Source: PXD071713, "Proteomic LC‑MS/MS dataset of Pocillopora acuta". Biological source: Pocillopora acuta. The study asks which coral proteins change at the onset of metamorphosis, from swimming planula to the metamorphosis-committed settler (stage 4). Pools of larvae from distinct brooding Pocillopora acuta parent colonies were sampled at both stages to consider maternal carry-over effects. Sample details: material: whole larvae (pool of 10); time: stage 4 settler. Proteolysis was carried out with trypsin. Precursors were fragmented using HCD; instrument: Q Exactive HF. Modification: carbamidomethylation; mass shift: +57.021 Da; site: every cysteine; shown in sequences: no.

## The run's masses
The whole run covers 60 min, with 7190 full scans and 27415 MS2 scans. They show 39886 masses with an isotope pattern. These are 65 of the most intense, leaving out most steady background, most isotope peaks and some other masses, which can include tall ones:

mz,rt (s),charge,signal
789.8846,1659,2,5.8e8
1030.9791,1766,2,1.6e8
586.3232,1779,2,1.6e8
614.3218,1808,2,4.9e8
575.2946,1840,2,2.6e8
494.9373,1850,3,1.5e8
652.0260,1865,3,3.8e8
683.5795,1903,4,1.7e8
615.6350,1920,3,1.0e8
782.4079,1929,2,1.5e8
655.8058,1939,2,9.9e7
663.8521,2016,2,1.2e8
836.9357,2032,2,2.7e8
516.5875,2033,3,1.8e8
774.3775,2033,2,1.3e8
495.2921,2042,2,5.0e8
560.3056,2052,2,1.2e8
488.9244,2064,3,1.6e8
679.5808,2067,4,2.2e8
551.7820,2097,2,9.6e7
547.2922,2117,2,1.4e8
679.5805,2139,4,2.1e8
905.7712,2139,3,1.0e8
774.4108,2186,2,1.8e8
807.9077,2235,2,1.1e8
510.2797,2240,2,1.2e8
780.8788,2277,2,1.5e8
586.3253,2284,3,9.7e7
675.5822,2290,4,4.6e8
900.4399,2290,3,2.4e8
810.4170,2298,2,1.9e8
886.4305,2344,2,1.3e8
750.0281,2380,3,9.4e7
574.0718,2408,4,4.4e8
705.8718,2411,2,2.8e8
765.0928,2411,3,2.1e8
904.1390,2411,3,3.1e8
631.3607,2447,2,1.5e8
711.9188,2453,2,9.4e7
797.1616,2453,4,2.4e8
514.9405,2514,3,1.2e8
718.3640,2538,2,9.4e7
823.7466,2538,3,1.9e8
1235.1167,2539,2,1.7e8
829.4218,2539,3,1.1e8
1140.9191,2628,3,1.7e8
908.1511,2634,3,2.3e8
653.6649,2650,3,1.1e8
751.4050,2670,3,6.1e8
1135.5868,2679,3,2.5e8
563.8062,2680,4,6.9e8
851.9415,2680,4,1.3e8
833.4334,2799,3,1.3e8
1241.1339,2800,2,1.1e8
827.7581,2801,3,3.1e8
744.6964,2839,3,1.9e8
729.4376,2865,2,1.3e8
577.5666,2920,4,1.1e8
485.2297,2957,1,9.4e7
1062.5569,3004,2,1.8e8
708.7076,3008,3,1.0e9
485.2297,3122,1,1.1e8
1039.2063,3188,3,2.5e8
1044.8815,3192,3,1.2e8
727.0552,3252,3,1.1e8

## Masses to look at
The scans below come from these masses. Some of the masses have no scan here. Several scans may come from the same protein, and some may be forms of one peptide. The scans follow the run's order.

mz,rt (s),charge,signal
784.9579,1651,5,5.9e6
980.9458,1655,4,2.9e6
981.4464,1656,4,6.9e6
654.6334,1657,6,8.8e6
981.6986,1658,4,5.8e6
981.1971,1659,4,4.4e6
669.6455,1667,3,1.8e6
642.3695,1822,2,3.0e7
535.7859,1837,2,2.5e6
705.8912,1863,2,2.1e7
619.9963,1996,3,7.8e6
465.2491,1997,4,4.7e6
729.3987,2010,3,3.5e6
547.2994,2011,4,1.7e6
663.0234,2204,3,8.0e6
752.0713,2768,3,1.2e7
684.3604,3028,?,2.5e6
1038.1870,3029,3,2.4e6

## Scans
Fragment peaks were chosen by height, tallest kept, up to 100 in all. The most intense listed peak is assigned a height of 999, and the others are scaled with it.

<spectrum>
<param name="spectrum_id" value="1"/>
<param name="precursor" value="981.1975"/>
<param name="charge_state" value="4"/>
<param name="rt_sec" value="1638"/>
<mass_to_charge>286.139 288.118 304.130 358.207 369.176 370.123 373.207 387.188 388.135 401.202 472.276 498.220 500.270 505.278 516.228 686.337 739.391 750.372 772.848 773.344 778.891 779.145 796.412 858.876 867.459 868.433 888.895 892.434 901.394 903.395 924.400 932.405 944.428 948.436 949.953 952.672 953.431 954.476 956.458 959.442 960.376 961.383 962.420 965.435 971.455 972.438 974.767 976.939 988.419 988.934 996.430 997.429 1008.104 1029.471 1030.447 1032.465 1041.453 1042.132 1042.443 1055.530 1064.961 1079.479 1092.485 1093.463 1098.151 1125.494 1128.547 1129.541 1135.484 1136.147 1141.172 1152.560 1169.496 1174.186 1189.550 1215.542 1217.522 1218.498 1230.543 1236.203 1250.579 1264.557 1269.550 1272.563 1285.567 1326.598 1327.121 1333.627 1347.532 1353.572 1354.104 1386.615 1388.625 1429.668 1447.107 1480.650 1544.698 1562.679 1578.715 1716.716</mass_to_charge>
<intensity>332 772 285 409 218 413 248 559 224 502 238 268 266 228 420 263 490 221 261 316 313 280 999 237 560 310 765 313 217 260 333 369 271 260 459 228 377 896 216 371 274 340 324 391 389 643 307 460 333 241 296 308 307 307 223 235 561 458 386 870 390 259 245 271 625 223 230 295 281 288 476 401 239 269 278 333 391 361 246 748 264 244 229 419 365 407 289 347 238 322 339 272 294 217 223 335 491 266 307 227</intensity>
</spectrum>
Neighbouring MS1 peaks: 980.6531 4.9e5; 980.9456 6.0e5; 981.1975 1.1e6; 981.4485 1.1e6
Explained peaks:
796.412,y7
954.476,y9
1055.530,y10
288.118,internal-TGE
1236.203,y35³⁺
1098.151,y31³⁺
1041.453,y29³⁺
867.459,y8
387.188,internal-TGEV
401.202,b4
1544.698,y15
739.391,y6
1141.172,y32³⁺
1272.563,y12
358.207,y3
1064.961,y20²⁺
1042.443,b30³⁺
932.405,y18²⁺
1215.542,y11
286.139,internal-GEV
773.344,y15²⁺ 13C
1029.471,b19²⁺
996.430,y19²⁺
1386.615,y13
1174.186,y33³⁺
500.270,b5
686.337,b7
772.848,y15²⁺
373.207,a4
472.276,a5
858.876,y17²⁺
952.672,y36⁴⁺
505.278,y4
1716.716,y17
956.458,b18-H2O²⁺
Potential peptides:
#1 ITGEVEGLTEGEHGFHVHQFGDGTNGCTSAGPHFNPK isolated at M+1 | 0.85
Source protein: Superoxide dismutase [Cu-Zn] (pdam_00010743, A0A3M6UXU8, Pocillopora damicornis)

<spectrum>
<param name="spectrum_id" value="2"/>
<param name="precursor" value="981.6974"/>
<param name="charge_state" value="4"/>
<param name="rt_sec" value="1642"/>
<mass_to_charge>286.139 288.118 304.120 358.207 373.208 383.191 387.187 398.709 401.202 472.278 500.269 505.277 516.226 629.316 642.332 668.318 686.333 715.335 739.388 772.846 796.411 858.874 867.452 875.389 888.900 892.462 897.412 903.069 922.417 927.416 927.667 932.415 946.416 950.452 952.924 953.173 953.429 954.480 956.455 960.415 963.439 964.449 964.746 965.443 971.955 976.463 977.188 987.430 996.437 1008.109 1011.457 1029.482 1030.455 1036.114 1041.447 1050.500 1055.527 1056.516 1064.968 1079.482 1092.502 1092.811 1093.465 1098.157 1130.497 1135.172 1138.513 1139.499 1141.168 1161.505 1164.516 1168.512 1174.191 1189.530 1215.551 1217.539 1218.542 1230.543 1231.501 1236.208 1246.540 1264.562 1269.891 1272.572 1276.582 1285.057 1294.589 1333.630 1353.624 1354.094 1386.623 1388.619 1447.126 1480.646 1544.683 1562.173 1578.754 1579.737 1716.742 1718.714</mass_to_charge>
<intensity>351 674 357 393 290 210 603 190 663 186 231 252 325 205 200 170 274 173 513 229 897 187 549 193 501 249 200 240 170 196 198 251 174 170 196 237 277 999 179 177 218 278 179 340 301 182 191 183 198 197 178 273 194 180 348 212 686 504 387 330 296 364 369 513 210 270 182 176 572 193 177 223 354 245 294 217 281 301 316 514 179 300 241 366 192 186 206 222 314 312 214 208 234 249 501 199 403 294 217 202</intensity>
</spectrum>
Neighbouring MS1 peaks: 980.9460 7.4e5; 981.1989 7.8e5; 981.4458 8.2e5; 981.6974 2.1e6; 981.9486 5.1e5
Explained peaks:
954.480,y9
796.411,y7
1055.527,y10
288.118,internal-TGE
401.202,b4
387.187,internal-TGEV
1141.168,y32³⁺
867.452,y8
1236.208,y35³⁺
739.388,y6
1098.157,y31³⁺
1544.683,y15
358.207,y3
1064.968,y20²⁺
1272.572,y12
1174.191,y33³⁺
286.139,internal-GEV
1041.447,y29³⁺
965.443,b18²⁺
1353.624,b26²⁺
1215.551,b12
373.208,a4
686.333,b7
1029.482,b19²⁺
505.277,y4
932.415,y18²⁺
1269.891,y36³⁺
500.269,b5
772.846,y15²⁺
1716.742,y17
1217.539,b23²⁺
1386.623,y13
383.191,b4-H2O
629.316,b6
642.332,y5
996.437,y19²⁺
927.667,y35⁴⁺ 13C
927.416,y35⁴⁺
1276.582,y24-NH3²⁺
398.709,y7²⁺
858.874,y17²⁺
472.278,a5
1285.057,y24²⁺
987.430,y19-H2O²⁺
976.463,prec-H2O⁴⁺
956.455,b18-H2O²⁺
964.746,y27³⁺
1139.499,b33³⁺
668.318,b7-H2O
Potential peptides:
#1 ITGEVEGLTEGEHGFHVHQFGDGTNGCTSAGPHFNPK isolated at M+3 | 0.95
Source protein: Superoxide dismutase [Cu-Zn] (pdam_00010743, A0A3M6UXU8, Pocillopora damicornis)

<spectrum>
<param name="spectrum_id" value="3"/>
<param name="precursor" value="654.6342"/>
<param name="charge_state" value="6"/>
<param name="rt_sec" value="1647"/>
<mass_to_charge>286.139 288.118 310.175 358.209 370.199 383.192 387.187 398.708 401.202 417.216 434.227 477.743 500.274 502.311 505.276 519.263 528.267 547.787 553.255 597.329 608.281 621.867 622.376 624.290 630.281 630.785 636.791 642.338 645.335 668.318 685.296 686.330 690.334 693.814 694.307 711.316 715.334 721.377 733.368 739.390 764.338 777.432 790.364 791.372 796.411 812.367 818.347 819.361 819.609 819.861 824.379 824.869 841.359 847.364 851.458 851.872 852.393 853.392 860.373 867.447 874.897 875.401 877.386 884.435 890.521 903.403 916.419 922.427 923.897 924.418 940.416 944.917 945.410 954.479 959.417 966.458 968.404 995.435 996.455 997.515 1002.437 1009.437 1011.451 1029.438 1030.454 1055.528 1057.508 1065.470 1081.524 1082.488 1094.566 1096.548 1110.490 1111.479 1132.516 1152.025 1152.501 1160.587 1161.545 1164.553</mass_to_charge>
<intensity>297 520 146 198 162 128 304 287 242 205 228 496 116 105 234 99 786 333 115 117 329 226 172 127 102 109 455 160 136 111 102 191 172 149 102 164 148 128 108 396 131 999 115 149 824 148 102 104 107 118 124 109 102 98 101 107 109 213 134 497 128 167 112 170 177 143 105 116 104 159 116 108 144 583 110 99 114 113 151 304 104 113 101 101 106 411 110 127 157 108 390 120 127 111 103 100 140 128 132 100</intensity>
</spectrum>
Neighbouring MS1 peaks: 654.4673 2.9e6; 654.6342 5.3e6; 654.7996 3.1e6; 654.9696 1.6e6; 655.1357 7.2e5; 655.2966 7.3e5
Explained peaks:
796.411,y7
528.267,y10²⁺
954.479,y9
288.118,internal-TGE
867.447,y8
477.743,y9²⁺
636.791,y12²⁺
1055.528,y10
739.390,y6
608.281,y11²⁺
387.187,internal-TGEV
286.139,internal-GEV
398.708,y7²⁺
401.202,b4
505.276,y4
434.227,y8²⁺
358.209,y3
686.330,b7
370.199,y6²⁺
642.338,y5
764.338,y15-H2O²⁺
383.192,b4-H2O
500.274,b5
668.318,b7-H2O
923.897,y18-H2O²⁺
685.296,y13-H2O²⁺
694.307,y13²⁺
519.263,y10-H2O²⁺
Potential peptides:
#1 ITGEVEGLTEGEHGFHVHQFGDGTN(deam)GCTSAGPHFNPK isolated at M+1 | 0.55
#2 ITGEVEGLTEGEHGFHVHQFGDGTNGCTSAGPHFNPK isolated at M+2 | 0.35
Deamidation and a 13C precursor both add about 1 Da.
Source protein: Superoxide dismutase [Cu-Zn] (pdam_00010743, A0A3M6UXU8, Pocillopora damicornis)

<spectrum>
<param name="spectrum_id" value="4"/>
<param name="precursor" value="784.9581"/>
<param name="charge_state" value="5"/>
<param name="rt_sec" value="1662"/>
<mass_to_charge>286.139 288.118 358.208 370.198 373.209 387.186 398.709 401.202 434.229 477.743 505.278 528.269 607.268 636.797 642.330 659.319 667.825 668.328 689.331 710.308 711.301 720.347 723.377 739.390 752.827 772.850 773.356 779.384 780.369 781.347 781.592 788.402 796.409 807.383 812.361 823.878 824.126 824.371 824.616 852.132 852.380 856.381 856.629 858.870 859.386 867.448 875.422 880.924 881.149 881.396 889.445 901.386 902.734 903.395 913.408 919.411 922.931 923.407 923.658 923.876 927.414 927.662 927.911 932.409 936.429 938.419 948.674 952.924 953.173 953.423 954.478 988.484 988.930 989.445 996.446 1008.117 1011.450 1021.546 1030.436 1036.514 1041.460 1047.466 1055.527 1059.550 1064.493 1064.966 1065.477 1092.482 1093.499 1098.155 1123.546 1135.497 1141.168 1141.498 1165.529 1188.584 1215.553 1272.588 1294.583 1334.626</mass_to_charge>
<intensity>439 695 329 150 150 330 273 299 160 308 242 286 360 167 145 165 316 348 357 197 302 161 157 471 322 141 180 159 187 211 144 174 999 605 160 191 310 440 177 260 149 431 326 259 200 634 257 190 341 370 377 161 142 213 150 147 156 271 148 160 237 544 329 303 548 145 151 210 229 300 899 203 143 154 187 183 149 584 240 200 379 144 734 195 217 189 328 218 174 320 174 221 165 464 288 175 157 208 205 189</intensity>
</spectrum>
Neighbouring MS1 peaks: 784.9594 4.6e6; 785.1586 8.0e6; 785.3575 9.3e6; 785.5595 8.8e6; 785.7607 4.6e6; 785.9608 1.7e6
Explained peaks:
796.409,y7
954.478,y9
1055.527,y10
288.118,internal-TGE
867.448,y8
739.390,y6
1141.498,y32³⁺ 13C
286.139,internal-GEV
1041.460,y29³⁺
668.328,b7-H2O
387.186,internal-TGEV
358.208,y3
1065.477,y20²⁺ 13C
1098.155,y31³⁺
667.825,b13-H2O²⁺
477.743,y9²⁺
932.409,y18²⁺
401.202,b4
528.269,y10²⁺
398.709,y7²⁺
923.407,y18-H2O²⁺
858.870,y17²⁺
505.278,y4
781.347,prec-H2O⁵⁺
1272.588,y12
710.308,y20³⁺
1064.966,y20²⁺
1334.626,b13-H2O
996.446,y19²⁺
773.356,y15²⁺ 13C
636.797,y12²⁺
1141.168,y32³⁺
434.229,y8²⁺
779.384,y7-NH3
370.198,y6²⁺
373.209,a4
642.330,y5
902.734,b26³⁺
772.850,y15²⁺
Potential peptides:
#1 ITGEVEGLTEGEHGFHVHQFGDGTNGCTSAGPHFNPK | 0.99
Source protein: Superoxide dismutase [Cu-Zn] (pdam_00010743, A0A3M6UXU8, Pocillopora damicornis)

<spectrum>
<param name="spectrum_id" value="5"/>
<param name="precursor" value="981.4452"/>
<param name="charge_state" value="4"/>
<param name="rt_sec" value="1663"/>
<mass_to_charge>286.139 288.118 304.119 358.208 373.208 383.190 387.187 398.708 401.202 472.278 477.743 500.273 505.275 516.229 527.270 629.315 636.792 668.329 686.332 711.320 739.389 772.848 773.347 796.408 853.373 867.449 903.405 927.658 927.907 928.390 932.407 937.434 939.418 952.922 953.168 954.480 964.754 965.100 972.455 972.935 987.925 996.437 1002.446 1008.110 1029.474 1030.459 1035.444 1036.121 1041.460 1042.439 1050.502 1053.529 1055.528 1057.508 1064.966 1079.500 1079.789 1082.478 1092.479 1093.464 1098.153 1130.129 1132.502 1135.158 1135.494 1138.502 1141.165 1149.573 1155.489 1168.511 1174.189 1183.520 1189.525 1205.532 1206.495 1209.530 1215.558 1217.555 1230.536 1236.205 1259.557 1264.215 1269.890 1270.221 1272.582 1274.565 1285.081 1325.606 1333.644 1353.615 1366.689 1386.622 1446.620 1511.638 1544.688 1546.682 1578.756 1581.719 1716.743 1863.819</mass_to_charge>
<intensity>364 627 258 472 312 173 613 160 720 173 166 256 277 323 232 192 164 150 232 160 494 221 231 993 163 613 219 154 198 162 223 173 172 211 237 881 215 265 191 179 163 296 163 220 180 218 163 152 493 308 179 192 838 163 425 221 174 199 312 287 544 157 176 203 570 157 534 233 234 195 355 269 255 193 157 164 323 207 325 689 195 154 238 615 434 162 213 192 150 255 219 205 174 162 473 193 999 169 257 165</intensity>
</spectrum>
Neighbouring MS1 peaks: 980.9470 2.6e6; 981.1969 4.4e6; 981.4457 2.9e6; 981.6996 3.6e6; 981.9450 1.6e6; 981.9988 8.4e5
Explained peaks:
796.408,y7
954.480,y9
1055.528,y10
401.202,b4
1236.205,y35³⁺
288.118,internal-TGE
1270.221,y36³⁺ 13C
867.449,y8
387.187,internal-TGEV
1098.153,y31³⁺
1141.165,y32³⁺
739.389,y6
1041.460,y29³⁺
1544.688,y15
358.208,y3
1272.582,y12
1064.966,y20²⁺
286.139,internal-GEV
1174.189,y33³⁺
1215.558,b12
373.208,a4
996.437,y19²⁺
505.275,y4
1716.743,y17
500.273,b5
1353.615,b26²⁺
1269.890,y36³⁺
686.332,b7
773.347,y15²⁺ 13C
932.407,y18²⁺
772.848,y15²⁺
964.754,y27³⁺
1285.081,y24²⁺
1217.555,b23²⁺
1386.622,y13
1259.557,b24-NH3²⁺
629.315,b6
1029.474,b19²⁺
1446.620,y27²⁺
472.278,a5
383.190,b4-H2O
477.743,y9²⁺
1863.819,y18
636.792,y12²⁺
987.925,y19-NH3²⁺
398.708,y7²⁺
668.329,b7-H2O
Potential peptides:
#1 ITGEVEGLTEGEHGFHVHQFGDGTNGCTSAGPHFNPK isolated at M+2 | 0.98
Source protein: Superoxide dismutase [Cu-Zn] (pdam_00010743, A0A3M6UXU8, Pocillopora damicornis)

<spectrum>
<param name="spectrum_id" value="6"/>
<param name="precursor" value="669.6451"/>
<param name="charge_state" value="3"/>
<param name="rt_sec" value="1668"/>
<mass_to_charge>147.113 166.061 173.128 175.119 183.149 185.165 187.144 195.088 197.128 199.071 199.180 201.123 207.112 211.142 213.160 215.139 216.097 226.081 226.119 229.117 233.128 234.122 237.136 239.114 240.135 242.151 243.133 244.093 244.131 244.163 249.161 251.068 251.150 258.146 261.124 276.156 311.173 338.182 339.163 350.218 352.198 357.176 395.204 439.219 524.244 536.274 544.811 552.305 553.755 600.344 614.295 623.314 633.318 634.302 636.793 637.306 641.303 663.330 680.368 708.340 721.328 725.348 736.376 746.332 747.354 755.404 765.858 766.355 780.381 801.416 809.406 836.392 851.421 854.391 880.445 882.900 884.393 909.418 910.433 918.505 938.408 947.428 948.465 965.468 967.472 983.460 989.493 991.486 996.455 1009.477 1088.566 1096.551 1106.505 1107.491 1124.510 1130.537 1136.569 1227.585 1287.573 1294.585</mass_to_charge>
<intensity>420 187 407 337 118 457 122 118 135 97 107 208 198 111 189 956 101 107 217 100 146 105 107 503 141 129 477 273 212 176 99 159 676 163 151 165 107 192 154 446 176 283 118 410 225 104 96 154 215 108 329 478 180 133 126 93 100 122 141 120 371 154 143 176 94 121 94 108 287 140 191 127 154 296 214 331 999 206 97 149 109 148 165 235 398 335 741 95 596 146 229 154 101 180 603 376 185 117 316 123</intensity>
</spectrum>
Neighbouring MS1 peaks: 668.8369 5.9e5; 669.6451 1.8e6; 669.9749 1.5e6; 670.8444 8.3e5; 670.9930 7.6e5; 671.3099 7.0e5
Explained peaks:
215.139,a2
1124.510,y9
243.133,b2
147.113,y1
439.219,y3
882.900,y14²⁺
1287.573,y10
553.755,y9-H2O²⁺
880.445,y7
809.406,y6
1107.491,y9-NH3
276.156,y2
258.146,y2-H2O
552.305,y4
947.428,y15²⁺
1009.477,y8
680.368,y5
663.330,y5-NH3
708.340,y11²⁺
938.408,y15-H2O²⁺
766.355,y12²⁺ 13C
1106.505,y9-H2O
991.486,y8-H2O
765.858,y12²⁺
Potential peptides:
#1 LESFDKYDEAEQIYEK | 0.99
Source protein: ER membrane protein complex subunit 2 (pdam_00000076, A0A3M6UXH2, Pocillopora damicornis)

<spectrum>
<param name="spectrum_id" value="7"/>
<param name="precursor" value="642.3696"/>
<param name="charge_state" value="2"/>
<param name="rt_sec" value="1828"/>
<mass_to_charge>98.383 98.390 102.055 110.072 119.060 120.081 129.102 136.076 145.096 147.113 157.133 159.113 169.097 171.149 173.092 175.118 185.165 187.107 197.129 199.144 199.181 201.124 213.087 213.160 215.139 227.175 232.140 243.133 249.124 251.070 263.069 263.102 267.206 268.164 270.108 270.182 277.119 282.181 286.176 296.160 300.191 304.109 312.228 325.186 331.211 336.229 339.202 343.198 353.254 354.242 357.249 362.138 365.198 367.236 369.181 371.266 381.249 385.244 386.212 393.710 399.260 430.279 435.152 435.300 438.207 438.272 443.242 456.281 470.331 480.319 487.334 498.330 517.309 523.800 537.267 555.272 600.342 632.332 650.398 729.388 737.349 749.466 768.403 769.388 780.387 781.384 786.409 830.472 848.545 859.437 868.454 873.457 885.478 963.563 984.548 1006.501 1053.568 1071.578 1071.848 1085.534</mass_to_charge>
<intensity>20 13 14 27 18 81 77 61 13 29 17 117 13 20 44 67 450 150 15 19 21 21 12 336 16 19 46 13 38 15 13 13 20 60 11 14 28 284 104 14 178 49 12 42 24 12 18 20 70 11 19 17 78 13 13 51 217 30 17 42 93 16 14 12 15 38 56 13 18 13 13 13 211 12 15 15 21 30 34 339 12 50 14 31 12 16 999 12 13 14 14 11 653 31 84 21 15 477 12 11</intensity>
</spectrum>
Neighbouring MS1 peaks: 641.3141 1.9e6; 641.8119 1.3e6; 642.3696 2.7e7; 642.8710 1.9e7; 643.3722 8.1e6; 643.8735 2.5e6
Explained peaks:
786.409,y8
885.478,y9
1071.578,y11
185.165,a2
729.388,y7
213.160,b2
282.181,b3-H2O
381.249,b4-H2O
517.309,y5
300.191,b3
187.107,internal-VS
159.113,internal-VS-CO
286.176,internal-VSV
399.260,b4
984.548,y10
365.198,y7²⁺
175.118,y1
268.164,internal-VSV-H2O
443.242,y9²⁺
371.266,a4
232.140,y2
393.710,y8²⁺
769.388,y8-NH3
632.332,y6
385.244,internal-VSVV
331.211,y3
343.198,internal-SVVG
171.149,internal-VV-CO
199.144,internal-VV
470.331,a5
430.279,y4
1053.568,y11-H2O
768.403,y8-H2O
868.454,y9-NH3
498.330,b5
169.097,internal-VS-H2O
480.319,b5-H2O
213.087,internal-PD
270.108,internal-GPD
Potential peptides:
#1 LVSVVGPDSVVGR | 0.99
Source protein: Superoxide dismutase [Cu-Zn] (pdam_00010743, A0A3M6UXU8, Pocillopora damicornis)

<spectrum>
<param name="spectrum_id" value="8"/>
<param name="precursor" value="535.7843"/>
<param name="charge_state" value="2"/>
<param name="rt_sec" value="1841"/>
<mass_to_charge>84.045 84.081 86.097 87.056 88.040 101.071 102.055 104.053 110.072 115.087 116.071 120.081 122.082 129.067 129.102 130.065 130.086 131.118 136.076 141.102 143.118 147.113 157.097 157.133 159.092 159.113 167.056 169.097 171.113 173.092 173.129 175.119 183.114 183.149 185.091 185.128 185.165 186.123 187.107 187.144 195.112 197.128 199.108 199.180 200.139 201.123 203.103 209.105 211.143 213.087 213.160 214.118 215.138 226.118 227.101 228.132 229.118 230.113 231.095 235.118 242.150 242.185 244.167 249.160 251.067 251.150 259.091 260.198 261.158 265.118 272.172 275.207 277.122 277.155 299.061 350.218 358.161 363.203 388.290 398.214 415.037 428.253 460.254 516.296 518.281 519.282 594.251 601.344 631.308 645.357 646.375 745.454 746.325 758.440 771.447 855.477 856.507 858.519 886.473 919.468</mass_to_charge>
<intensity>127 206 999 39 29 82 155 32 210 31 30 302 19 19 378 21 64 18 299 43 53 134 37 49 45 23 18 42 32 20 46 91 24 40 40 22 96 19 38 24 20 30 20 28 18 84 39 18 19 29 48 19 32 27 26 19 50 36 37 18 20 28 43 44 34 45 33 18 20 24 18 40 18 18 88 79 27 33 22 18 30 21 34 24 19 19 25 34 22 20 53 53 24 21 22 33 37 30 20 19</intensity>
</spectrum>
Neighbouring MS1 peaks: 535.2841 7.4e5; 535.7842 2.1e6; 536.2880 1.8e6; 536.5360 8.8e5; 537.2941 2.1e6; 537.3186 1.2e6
Explained peaks: no ion series assigned
Potential peptides: unknown

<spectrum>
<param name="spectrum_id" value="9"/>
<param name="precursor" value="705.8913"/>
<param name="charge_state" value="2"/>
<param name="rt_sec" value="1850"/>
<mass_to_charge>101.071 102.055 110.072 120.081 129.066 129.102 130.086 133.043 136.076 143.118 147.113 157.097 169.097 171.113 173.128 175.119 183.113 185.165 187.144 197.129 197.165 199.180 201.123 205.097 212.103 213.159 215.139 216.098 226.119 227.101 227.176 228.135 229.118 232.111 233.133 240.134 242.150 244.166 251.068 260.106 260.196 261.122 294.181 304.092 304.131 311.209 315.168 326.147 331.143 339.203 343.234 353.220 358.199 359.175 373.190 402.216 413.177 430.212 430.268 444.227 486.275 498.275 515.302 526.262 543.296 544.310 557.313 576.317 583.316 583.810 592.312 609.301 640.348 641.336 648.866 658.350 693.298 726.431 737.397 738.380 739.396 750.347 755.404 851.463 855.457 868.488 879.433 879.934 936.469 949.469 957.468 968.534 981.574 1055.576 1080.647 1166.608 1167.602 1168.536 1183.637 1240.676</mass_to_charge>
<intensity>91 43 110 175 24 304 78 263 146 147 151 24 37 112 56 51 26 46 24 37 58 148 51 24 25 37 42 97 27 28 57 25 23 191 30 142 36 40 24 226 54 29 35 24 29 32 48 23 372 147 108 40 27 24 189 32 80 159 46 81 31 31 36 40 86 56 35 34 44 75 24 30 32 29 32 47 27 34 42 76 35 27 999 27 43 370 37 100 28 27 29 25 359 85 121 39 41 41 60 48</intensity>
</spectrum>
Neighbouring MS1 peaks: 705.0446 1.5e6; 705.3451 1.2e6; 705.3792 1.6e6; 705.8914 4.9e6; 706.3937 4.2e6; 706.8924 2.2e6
Explained peaks:
755.404,y7
331.143,b3
868.488,y8
981.574,y9
129.102,y1-H2O
133.043,immonium C(cam)
260.106,internal-VC
232.111,internal-VC-CO
373.190,internal-CVL
430.212,b4
147.113,y1
199.180,internal-LL-CO
143.118,a2
1080.647,y10
171.113,b2
343.234,y3
543.296,b5
413.177,internal-PNNS
130.086,y1-NH3
738.380,y7-NH3
227.176,internal-LL
544.310,y5
1240.676,y11
658.350,y6
185.165,internal-VL-CO
430.268,y4
737.397,y7-H2O
197.129,internal-PV
213.159,internal-VL
515.302,a5
402.216,a4
640.348,y6-H2O
486.275,internal-CVLL
609.301,internal-PNNSPV
851.463,y8-NH3
212.103,internal-PN
359.175,internal-VCV
326.147,internal-PNN
Potential peptides:
#1 AVCVLLPNNSPVK | 0.99
Source protein: Superoxide dismutase [Cu-Zn] (pdam_00010743, A0A3M6UXU8, Pocillopora damicornis)

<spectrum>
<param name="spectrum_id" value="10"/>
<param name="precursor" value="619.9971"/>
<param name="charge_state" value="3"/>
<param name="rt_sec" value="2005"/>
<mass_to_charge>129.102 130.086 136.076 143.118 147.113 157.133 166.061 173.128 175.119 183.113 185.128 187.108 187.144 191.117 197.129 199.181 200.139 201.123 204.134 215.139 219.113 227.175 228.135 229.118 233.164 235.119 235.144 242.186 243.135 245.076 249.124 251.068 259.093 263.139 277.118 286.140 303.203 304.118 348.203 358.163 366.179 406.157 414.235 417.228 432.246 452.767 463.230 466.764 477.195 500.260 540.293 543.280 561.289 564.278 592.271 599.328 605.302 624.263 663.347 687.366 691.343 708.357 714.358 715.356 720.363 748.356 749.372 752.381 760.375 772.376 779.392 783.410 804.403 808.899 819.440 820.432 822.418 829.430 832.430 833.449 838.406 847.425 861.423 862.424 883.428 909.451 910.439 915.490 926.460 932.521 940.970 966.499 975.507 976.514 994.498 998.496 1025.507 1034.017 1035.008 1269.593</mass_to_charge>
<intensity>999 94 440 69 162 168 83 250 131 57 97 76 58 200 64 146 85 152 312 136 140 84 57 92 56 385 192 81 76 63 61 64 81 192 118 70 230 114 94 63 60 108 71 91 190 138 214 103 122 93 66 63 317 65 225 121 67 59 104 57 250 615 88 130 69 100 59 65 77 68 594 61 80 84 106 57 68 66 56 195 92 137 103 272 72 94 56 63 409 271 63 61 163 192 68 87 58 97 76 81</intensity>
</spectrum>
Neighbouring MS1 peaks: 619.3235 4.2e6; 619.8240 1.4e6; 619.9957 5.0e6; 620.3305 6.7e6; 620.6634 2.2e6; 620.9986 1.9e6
Explained peaks:
129.102,y1-H2O
708.357,y6
779.392,y7
926.460,y8
561.289,y5
204.134,y2
932.521,b8
691.343,internal-PHIDEV
303.203,y3
592.271,internal-PHIDE
463.230,internal-PHID
833.449,b7
432.246,y4
147.113,y1
847.425,b15-H2O²⁺
477.195,internal-AFEE
466.764,b8²⁺
348.203,internal-PHI
130.086,y1-NH3
417.228,b7²⁺
808.899,y14²⁺
1269.593,y11
242.186,b2
760.375,y13²⁺
187.108,y2-NH3
414.235,y4-H2O
286.140,internal-EVG
540.293,b9²⁺
915.490,b8-NH3
358.163,internal-IDE
543.280,y5-H2O
366.179,internal-HID
Potential peptides:
#1 IKPHIDEVFAFEEVGK | 0.99
Source protein: Enoyl reductase (ER) domain-containing protein (pdam_00004642, A0A3M6UCJ0, Pocillopora damicornis)

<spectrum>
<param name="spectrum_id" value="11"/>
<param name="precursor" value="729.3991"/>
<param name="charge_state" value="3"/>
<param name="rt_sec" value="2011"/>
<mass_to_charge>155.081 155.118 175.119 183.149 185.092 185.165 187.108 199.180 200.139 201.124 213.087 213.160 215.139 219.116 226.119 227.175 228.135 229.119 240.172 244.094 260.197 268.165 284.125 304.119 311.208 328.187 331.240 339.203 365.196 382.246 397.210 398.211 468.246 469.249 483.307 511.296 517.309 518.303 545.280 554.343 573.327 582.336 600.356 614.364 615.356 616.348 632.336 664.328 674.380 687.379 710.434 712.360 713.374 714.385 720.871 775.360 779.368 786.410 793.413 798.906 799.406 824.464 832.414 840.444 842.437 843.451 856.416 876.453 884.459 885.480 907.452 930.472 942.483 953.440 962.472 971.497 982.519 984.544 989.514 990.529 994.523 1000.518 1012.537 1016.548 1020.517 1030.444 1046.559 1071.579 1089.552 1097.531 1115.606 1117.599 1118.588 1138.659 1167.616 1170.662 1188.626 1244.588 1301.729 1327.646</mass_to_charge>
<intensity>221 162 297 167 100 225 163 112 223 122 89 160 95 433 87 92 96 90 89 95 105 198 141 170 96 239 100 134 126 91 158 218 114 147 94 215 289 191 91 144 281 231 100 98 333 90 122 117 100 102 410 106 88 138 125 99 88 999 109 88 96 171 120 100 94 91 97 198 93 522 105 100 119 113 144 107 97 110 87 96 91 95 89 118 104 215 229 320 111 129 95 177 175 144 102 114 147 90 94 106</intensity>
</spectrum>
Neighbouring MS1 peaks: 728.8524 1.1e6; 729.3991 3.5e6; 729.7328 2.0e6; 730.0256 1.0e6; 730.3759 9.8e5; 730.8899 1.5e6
Compared with scan 7, this peptide measures about 902.45 Da heavier. Shared peaks include scan 7's y1, y5, y6, y7²⁺, y8, y9, y10 and y11. Shifted by that mass: scan 7's b2 to 1115.606 (b10 here), b4 to 1301.729 (b12 here).
Explained peaks:
786.410,y8
885.480,y9
1071.579,y11
175.119,y1
517.309,y5
200.139,b2
365.196,y7²⁺
632.336,y6
1016.548,b9
1170.662,y12
984.544,y10
712.360,y7-NH3
775.360,b7
1115.606,b10
1301.729,b12
Potential peptides:
#1 AKIDMTDKLVSVVGPDSVVGR | 0.99
Source protein: Superoxide dismutase [Cu-Zn] (pdam_00010743, A0A3M6UXU8, Pocillopora damicornis)

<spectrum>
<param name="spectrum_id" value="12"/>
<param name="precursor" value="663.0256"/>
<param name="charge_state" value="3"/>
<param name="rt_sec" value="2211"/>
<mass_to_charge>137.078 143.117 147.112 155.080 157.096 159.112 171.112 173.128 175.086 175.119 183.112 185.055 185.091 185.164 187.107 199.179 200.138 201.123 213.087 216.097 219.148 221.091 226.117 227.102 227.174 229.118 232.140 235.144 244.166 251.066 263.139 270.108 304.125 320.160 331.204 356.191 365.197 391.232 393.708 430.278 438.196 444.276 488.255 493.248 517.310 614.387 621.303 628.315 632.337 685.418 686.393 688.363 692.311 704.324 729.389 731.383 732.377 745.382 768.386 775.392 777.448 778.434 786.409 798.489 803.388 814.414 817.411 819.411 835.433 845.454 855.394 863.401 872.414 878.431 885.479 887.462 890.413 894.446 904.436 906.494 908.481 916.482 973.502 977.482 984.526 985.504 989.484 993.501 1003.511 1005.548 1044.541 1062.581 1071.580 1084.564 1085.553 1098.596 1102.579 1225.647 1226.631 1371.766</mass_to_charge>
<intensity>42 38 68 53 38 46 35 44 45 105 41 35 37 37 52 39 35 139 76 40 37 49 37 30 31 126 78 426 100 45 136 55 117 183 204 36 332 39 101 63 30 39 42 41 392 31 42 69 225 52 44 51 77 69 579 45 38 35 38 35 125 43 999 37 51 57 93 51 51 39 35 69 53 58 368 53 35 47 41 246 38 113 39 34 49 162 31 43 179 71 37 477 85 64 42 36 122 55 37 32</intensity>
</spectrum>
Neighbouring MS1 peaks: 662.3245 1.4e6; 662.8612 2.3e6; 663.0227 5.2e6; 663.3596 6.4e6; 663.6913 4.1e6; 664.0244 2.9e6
Compared with scan 11, the neutral mass is about 199.12 Da lighter. Shared peaks include scan 11's y1, y5, y6, y7²⁺, y8, y9 and y11. Moved by the same mass: scan 11's b9 to 817.411 (b7 here), b10 to 916.482 (b8 here).
Explained peaks:
786.409,y8
729.389,y7
517.310,y5
885.479,y9
365.197,y7²⁺
632.337,y6
331.204,y3
1003.511,b9
985.504,b9-H2O
201.123,a2
229.118,b2
1102.579,b10
916.482,b8
175.119,y1
393.708,y8²⁺
817.411,b7
1071.580,y11
232.140,y2
213.087,internal-PD
704.324,b6
1084.564,b10-H2O
430.278,y4
270.108,internal-GPD
155.080,internal-GP
187.107,internal-VS
159.112,internal-VS-CO
1085.553,b10-NH3
493.248,b9-H2O²⁺
157.096,internal-VG
185.091,internal-PD-CO
356.191,y7-H2O²⁺
Potential peptides:
#1 IDMTDKLVSVVGPDSVVGR | 0.90
Source protein: Superoxide dismutase [Cu-Zn] (pdam_00010743, A0A3M6UXU8, Pocillopora damicornis)

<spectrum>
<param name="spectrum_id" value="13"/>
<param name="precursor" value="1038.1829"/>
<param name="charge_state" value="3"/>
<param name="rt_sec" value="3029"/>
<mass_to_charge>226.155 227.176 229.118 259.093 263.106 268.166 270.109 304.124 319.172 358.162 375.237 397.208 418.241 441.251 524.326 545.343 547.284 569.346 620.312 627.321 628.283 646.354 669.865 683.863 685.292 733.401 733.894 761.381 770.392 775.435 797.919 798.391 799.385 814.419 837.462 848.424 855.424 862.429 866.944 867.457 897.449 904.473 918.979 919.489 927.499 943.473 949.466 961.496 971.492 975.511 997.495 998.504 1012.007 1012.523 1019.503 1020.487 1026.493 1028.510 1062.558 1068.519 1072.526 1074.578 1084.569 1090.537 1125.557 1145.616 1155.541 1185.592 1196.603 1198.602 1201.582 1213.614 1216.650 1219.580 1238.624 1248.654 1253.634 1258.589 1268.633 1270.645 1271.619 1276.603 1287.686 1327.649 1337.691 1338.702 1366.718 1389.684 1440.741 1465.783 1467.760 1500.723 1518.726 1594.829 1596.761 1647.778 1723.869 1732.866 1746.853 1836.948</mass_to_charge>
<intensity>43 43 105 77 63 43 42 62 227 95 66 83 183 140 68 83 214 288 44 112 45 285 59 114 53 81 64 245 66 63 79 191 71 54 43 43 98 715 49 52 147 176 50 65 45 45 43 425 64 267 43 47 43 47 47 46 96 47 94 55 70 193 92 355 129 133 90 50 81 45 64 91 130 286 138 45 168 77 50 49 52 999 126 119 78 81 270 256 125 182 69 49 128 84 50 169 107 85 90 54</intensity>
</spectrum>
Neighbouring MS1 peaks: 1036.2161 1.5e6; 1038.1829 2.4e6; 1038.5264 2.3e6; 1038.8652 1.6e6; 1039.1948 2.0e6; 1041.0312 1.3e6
Explained peaks:
1276.603,y12
862.429,y8
961.496,y9
1090.537,y10
569.346,b5
1219.580,y11
646.354,y6
1366.718,b13
1389.684,y13
761.381,y7
319.172,y3
547.284,y5
418.241,y4
1465.783,b14
1647.778,y15
1253.634,b12
441.251,internal-PPFV
1518.726,y14
683.863,b13²⁺
627.321,b12²⁺
1723.869,b16
229.118,internal-VE
358.162,internal-VEE
1746.853,y16
1594.829,b15
397.208,internal-PGLE
733.401,b14²⁺
1196.603,b11
797.919,b15²⁺
259.093,internal-EE
1258.589,y12-H2O
1072.526,y10-H2O
1836.948,b17
918.979,b17²⁺
1500.723,y14-H2O
1012.007,b19²⁺
268.166,internal-PGL
226.155,b2
Potential peptides:
#1 KPPFVPGLECAGIVEELGEEVTDVEVGSR | 0.99
Source protein: Enoyl reductase (ER) domain-containing protein (pdam_00004642, A0A3M6UCJ0, Pocillopora damicornis)

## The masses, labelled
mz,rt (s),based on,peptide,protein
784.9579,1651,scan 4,ITGEVEGLTEGEHGFHVHQFGDGTNGCTSAGPHFNPK,Superoxide dismutase [Cu-Zn] (A0A3M6UXU8)
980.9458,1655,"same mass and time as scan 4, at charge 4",ITGEVEGLTEGEHGFHVHQFGDGTNGCTSAGPHFNPK,Superoxide dismutase [Cu-Zn] (A0A3M6UXU8)
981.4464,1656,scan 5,ITGEVEGLTEGEHGFHVHQFGDGTNGCTSAGPHFNPK isolated at M+2,Superoxide dismutase [Cu-Zn] (A0A3M6UXU8)
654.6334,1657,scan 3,ITGEVEGLTEGEHGFHVHQFGDGTN(deam)GCTSAGPHFNPK isolated at M+1 (uncertain),Superoxide dismutase [Cu-Zn] (A0A3M6UXU8)
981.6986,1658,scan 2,ITGEVEGLTEGEHGFHVHQFGDGTNGCTSAGPHFNPK isolated at M+3,Superoxide dismutase [Cu-Zn] (A0A3M6UXU8)
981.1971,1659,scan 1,ITGEVEGLTEGEHGFHVHQFGDGTNGCTSAGPHFNPK isolated at M+1,Superoxide dismutase [Cu-Zn] (A0A3M6UXU8)
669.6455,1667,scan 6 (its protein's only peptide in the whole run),LESFDKYDEAEQIYEK,ER membrane protein complex subunit 2 (A0A3M6UXH2) (rests on one peptide)
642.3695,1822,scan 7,LVSVVGPDSVVGR,Superoxide dismutase [Cu-Zn] (A0A3M6UXU8)
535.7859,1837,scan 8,no label,-
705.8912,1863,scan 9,AVCVLLPNNSPVK,Superoxide dismutase [Cu-Zn] (A0A3M6UXU8)
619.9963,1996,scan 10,IKPHIDEVFAFEEVGK,Enoyl reductase (ER) domain-containing protein (A0A3M6UCJ0)
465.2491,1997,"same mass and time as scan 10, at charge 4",IKPHIDEVFAFEEVGK,Enoyl reductase (ER) domain-containing protein (A0A3M6UCJ0)
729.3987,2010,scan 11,AKIDMTDKLVSVVGPDSVVGR,Superoxide dismutase [Cu-Zn] (A0A3M6UXU8)
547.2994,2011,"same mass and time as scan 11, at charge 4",AKIDMTDKLVSVVGPDSVVGR,Superoxide dismutase [Cu-Zn] (A0A3M6UXU8)
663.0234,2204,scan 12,IDMTDKLVSVVGPDSVVGR,Superoxide dismutase [Cu-Zn] (A0A3M6UXU8)
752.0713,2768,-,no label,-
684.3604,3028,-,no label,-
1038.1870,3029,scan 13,KPPFVPGLECAGIVEELGEEVTDVEVGSR,Enoyl reductase (ER) domain-containing protein (A0A3M6UCJ0)

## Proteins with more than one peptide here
- Scans 1, 2, 3, 4, 5, 7, 9, 11 and 12: 5 peptides of Superoxide dismutase [Cu-Zn] (pdam_00010743, A0A3M6UXU8, Pocillopora damicornis). These scans cover residues 6-18, 32-68 and 96-116 of its 321 residues.
- Scans 10 and 13: 2 peptides of Enoyl reductase (ER) domain-containing protein (pdam_00004642, A0A3M6UCJ0, Pocillopora damicornis). These scans cover residues 95-123 and 343-358 of its 442 residues.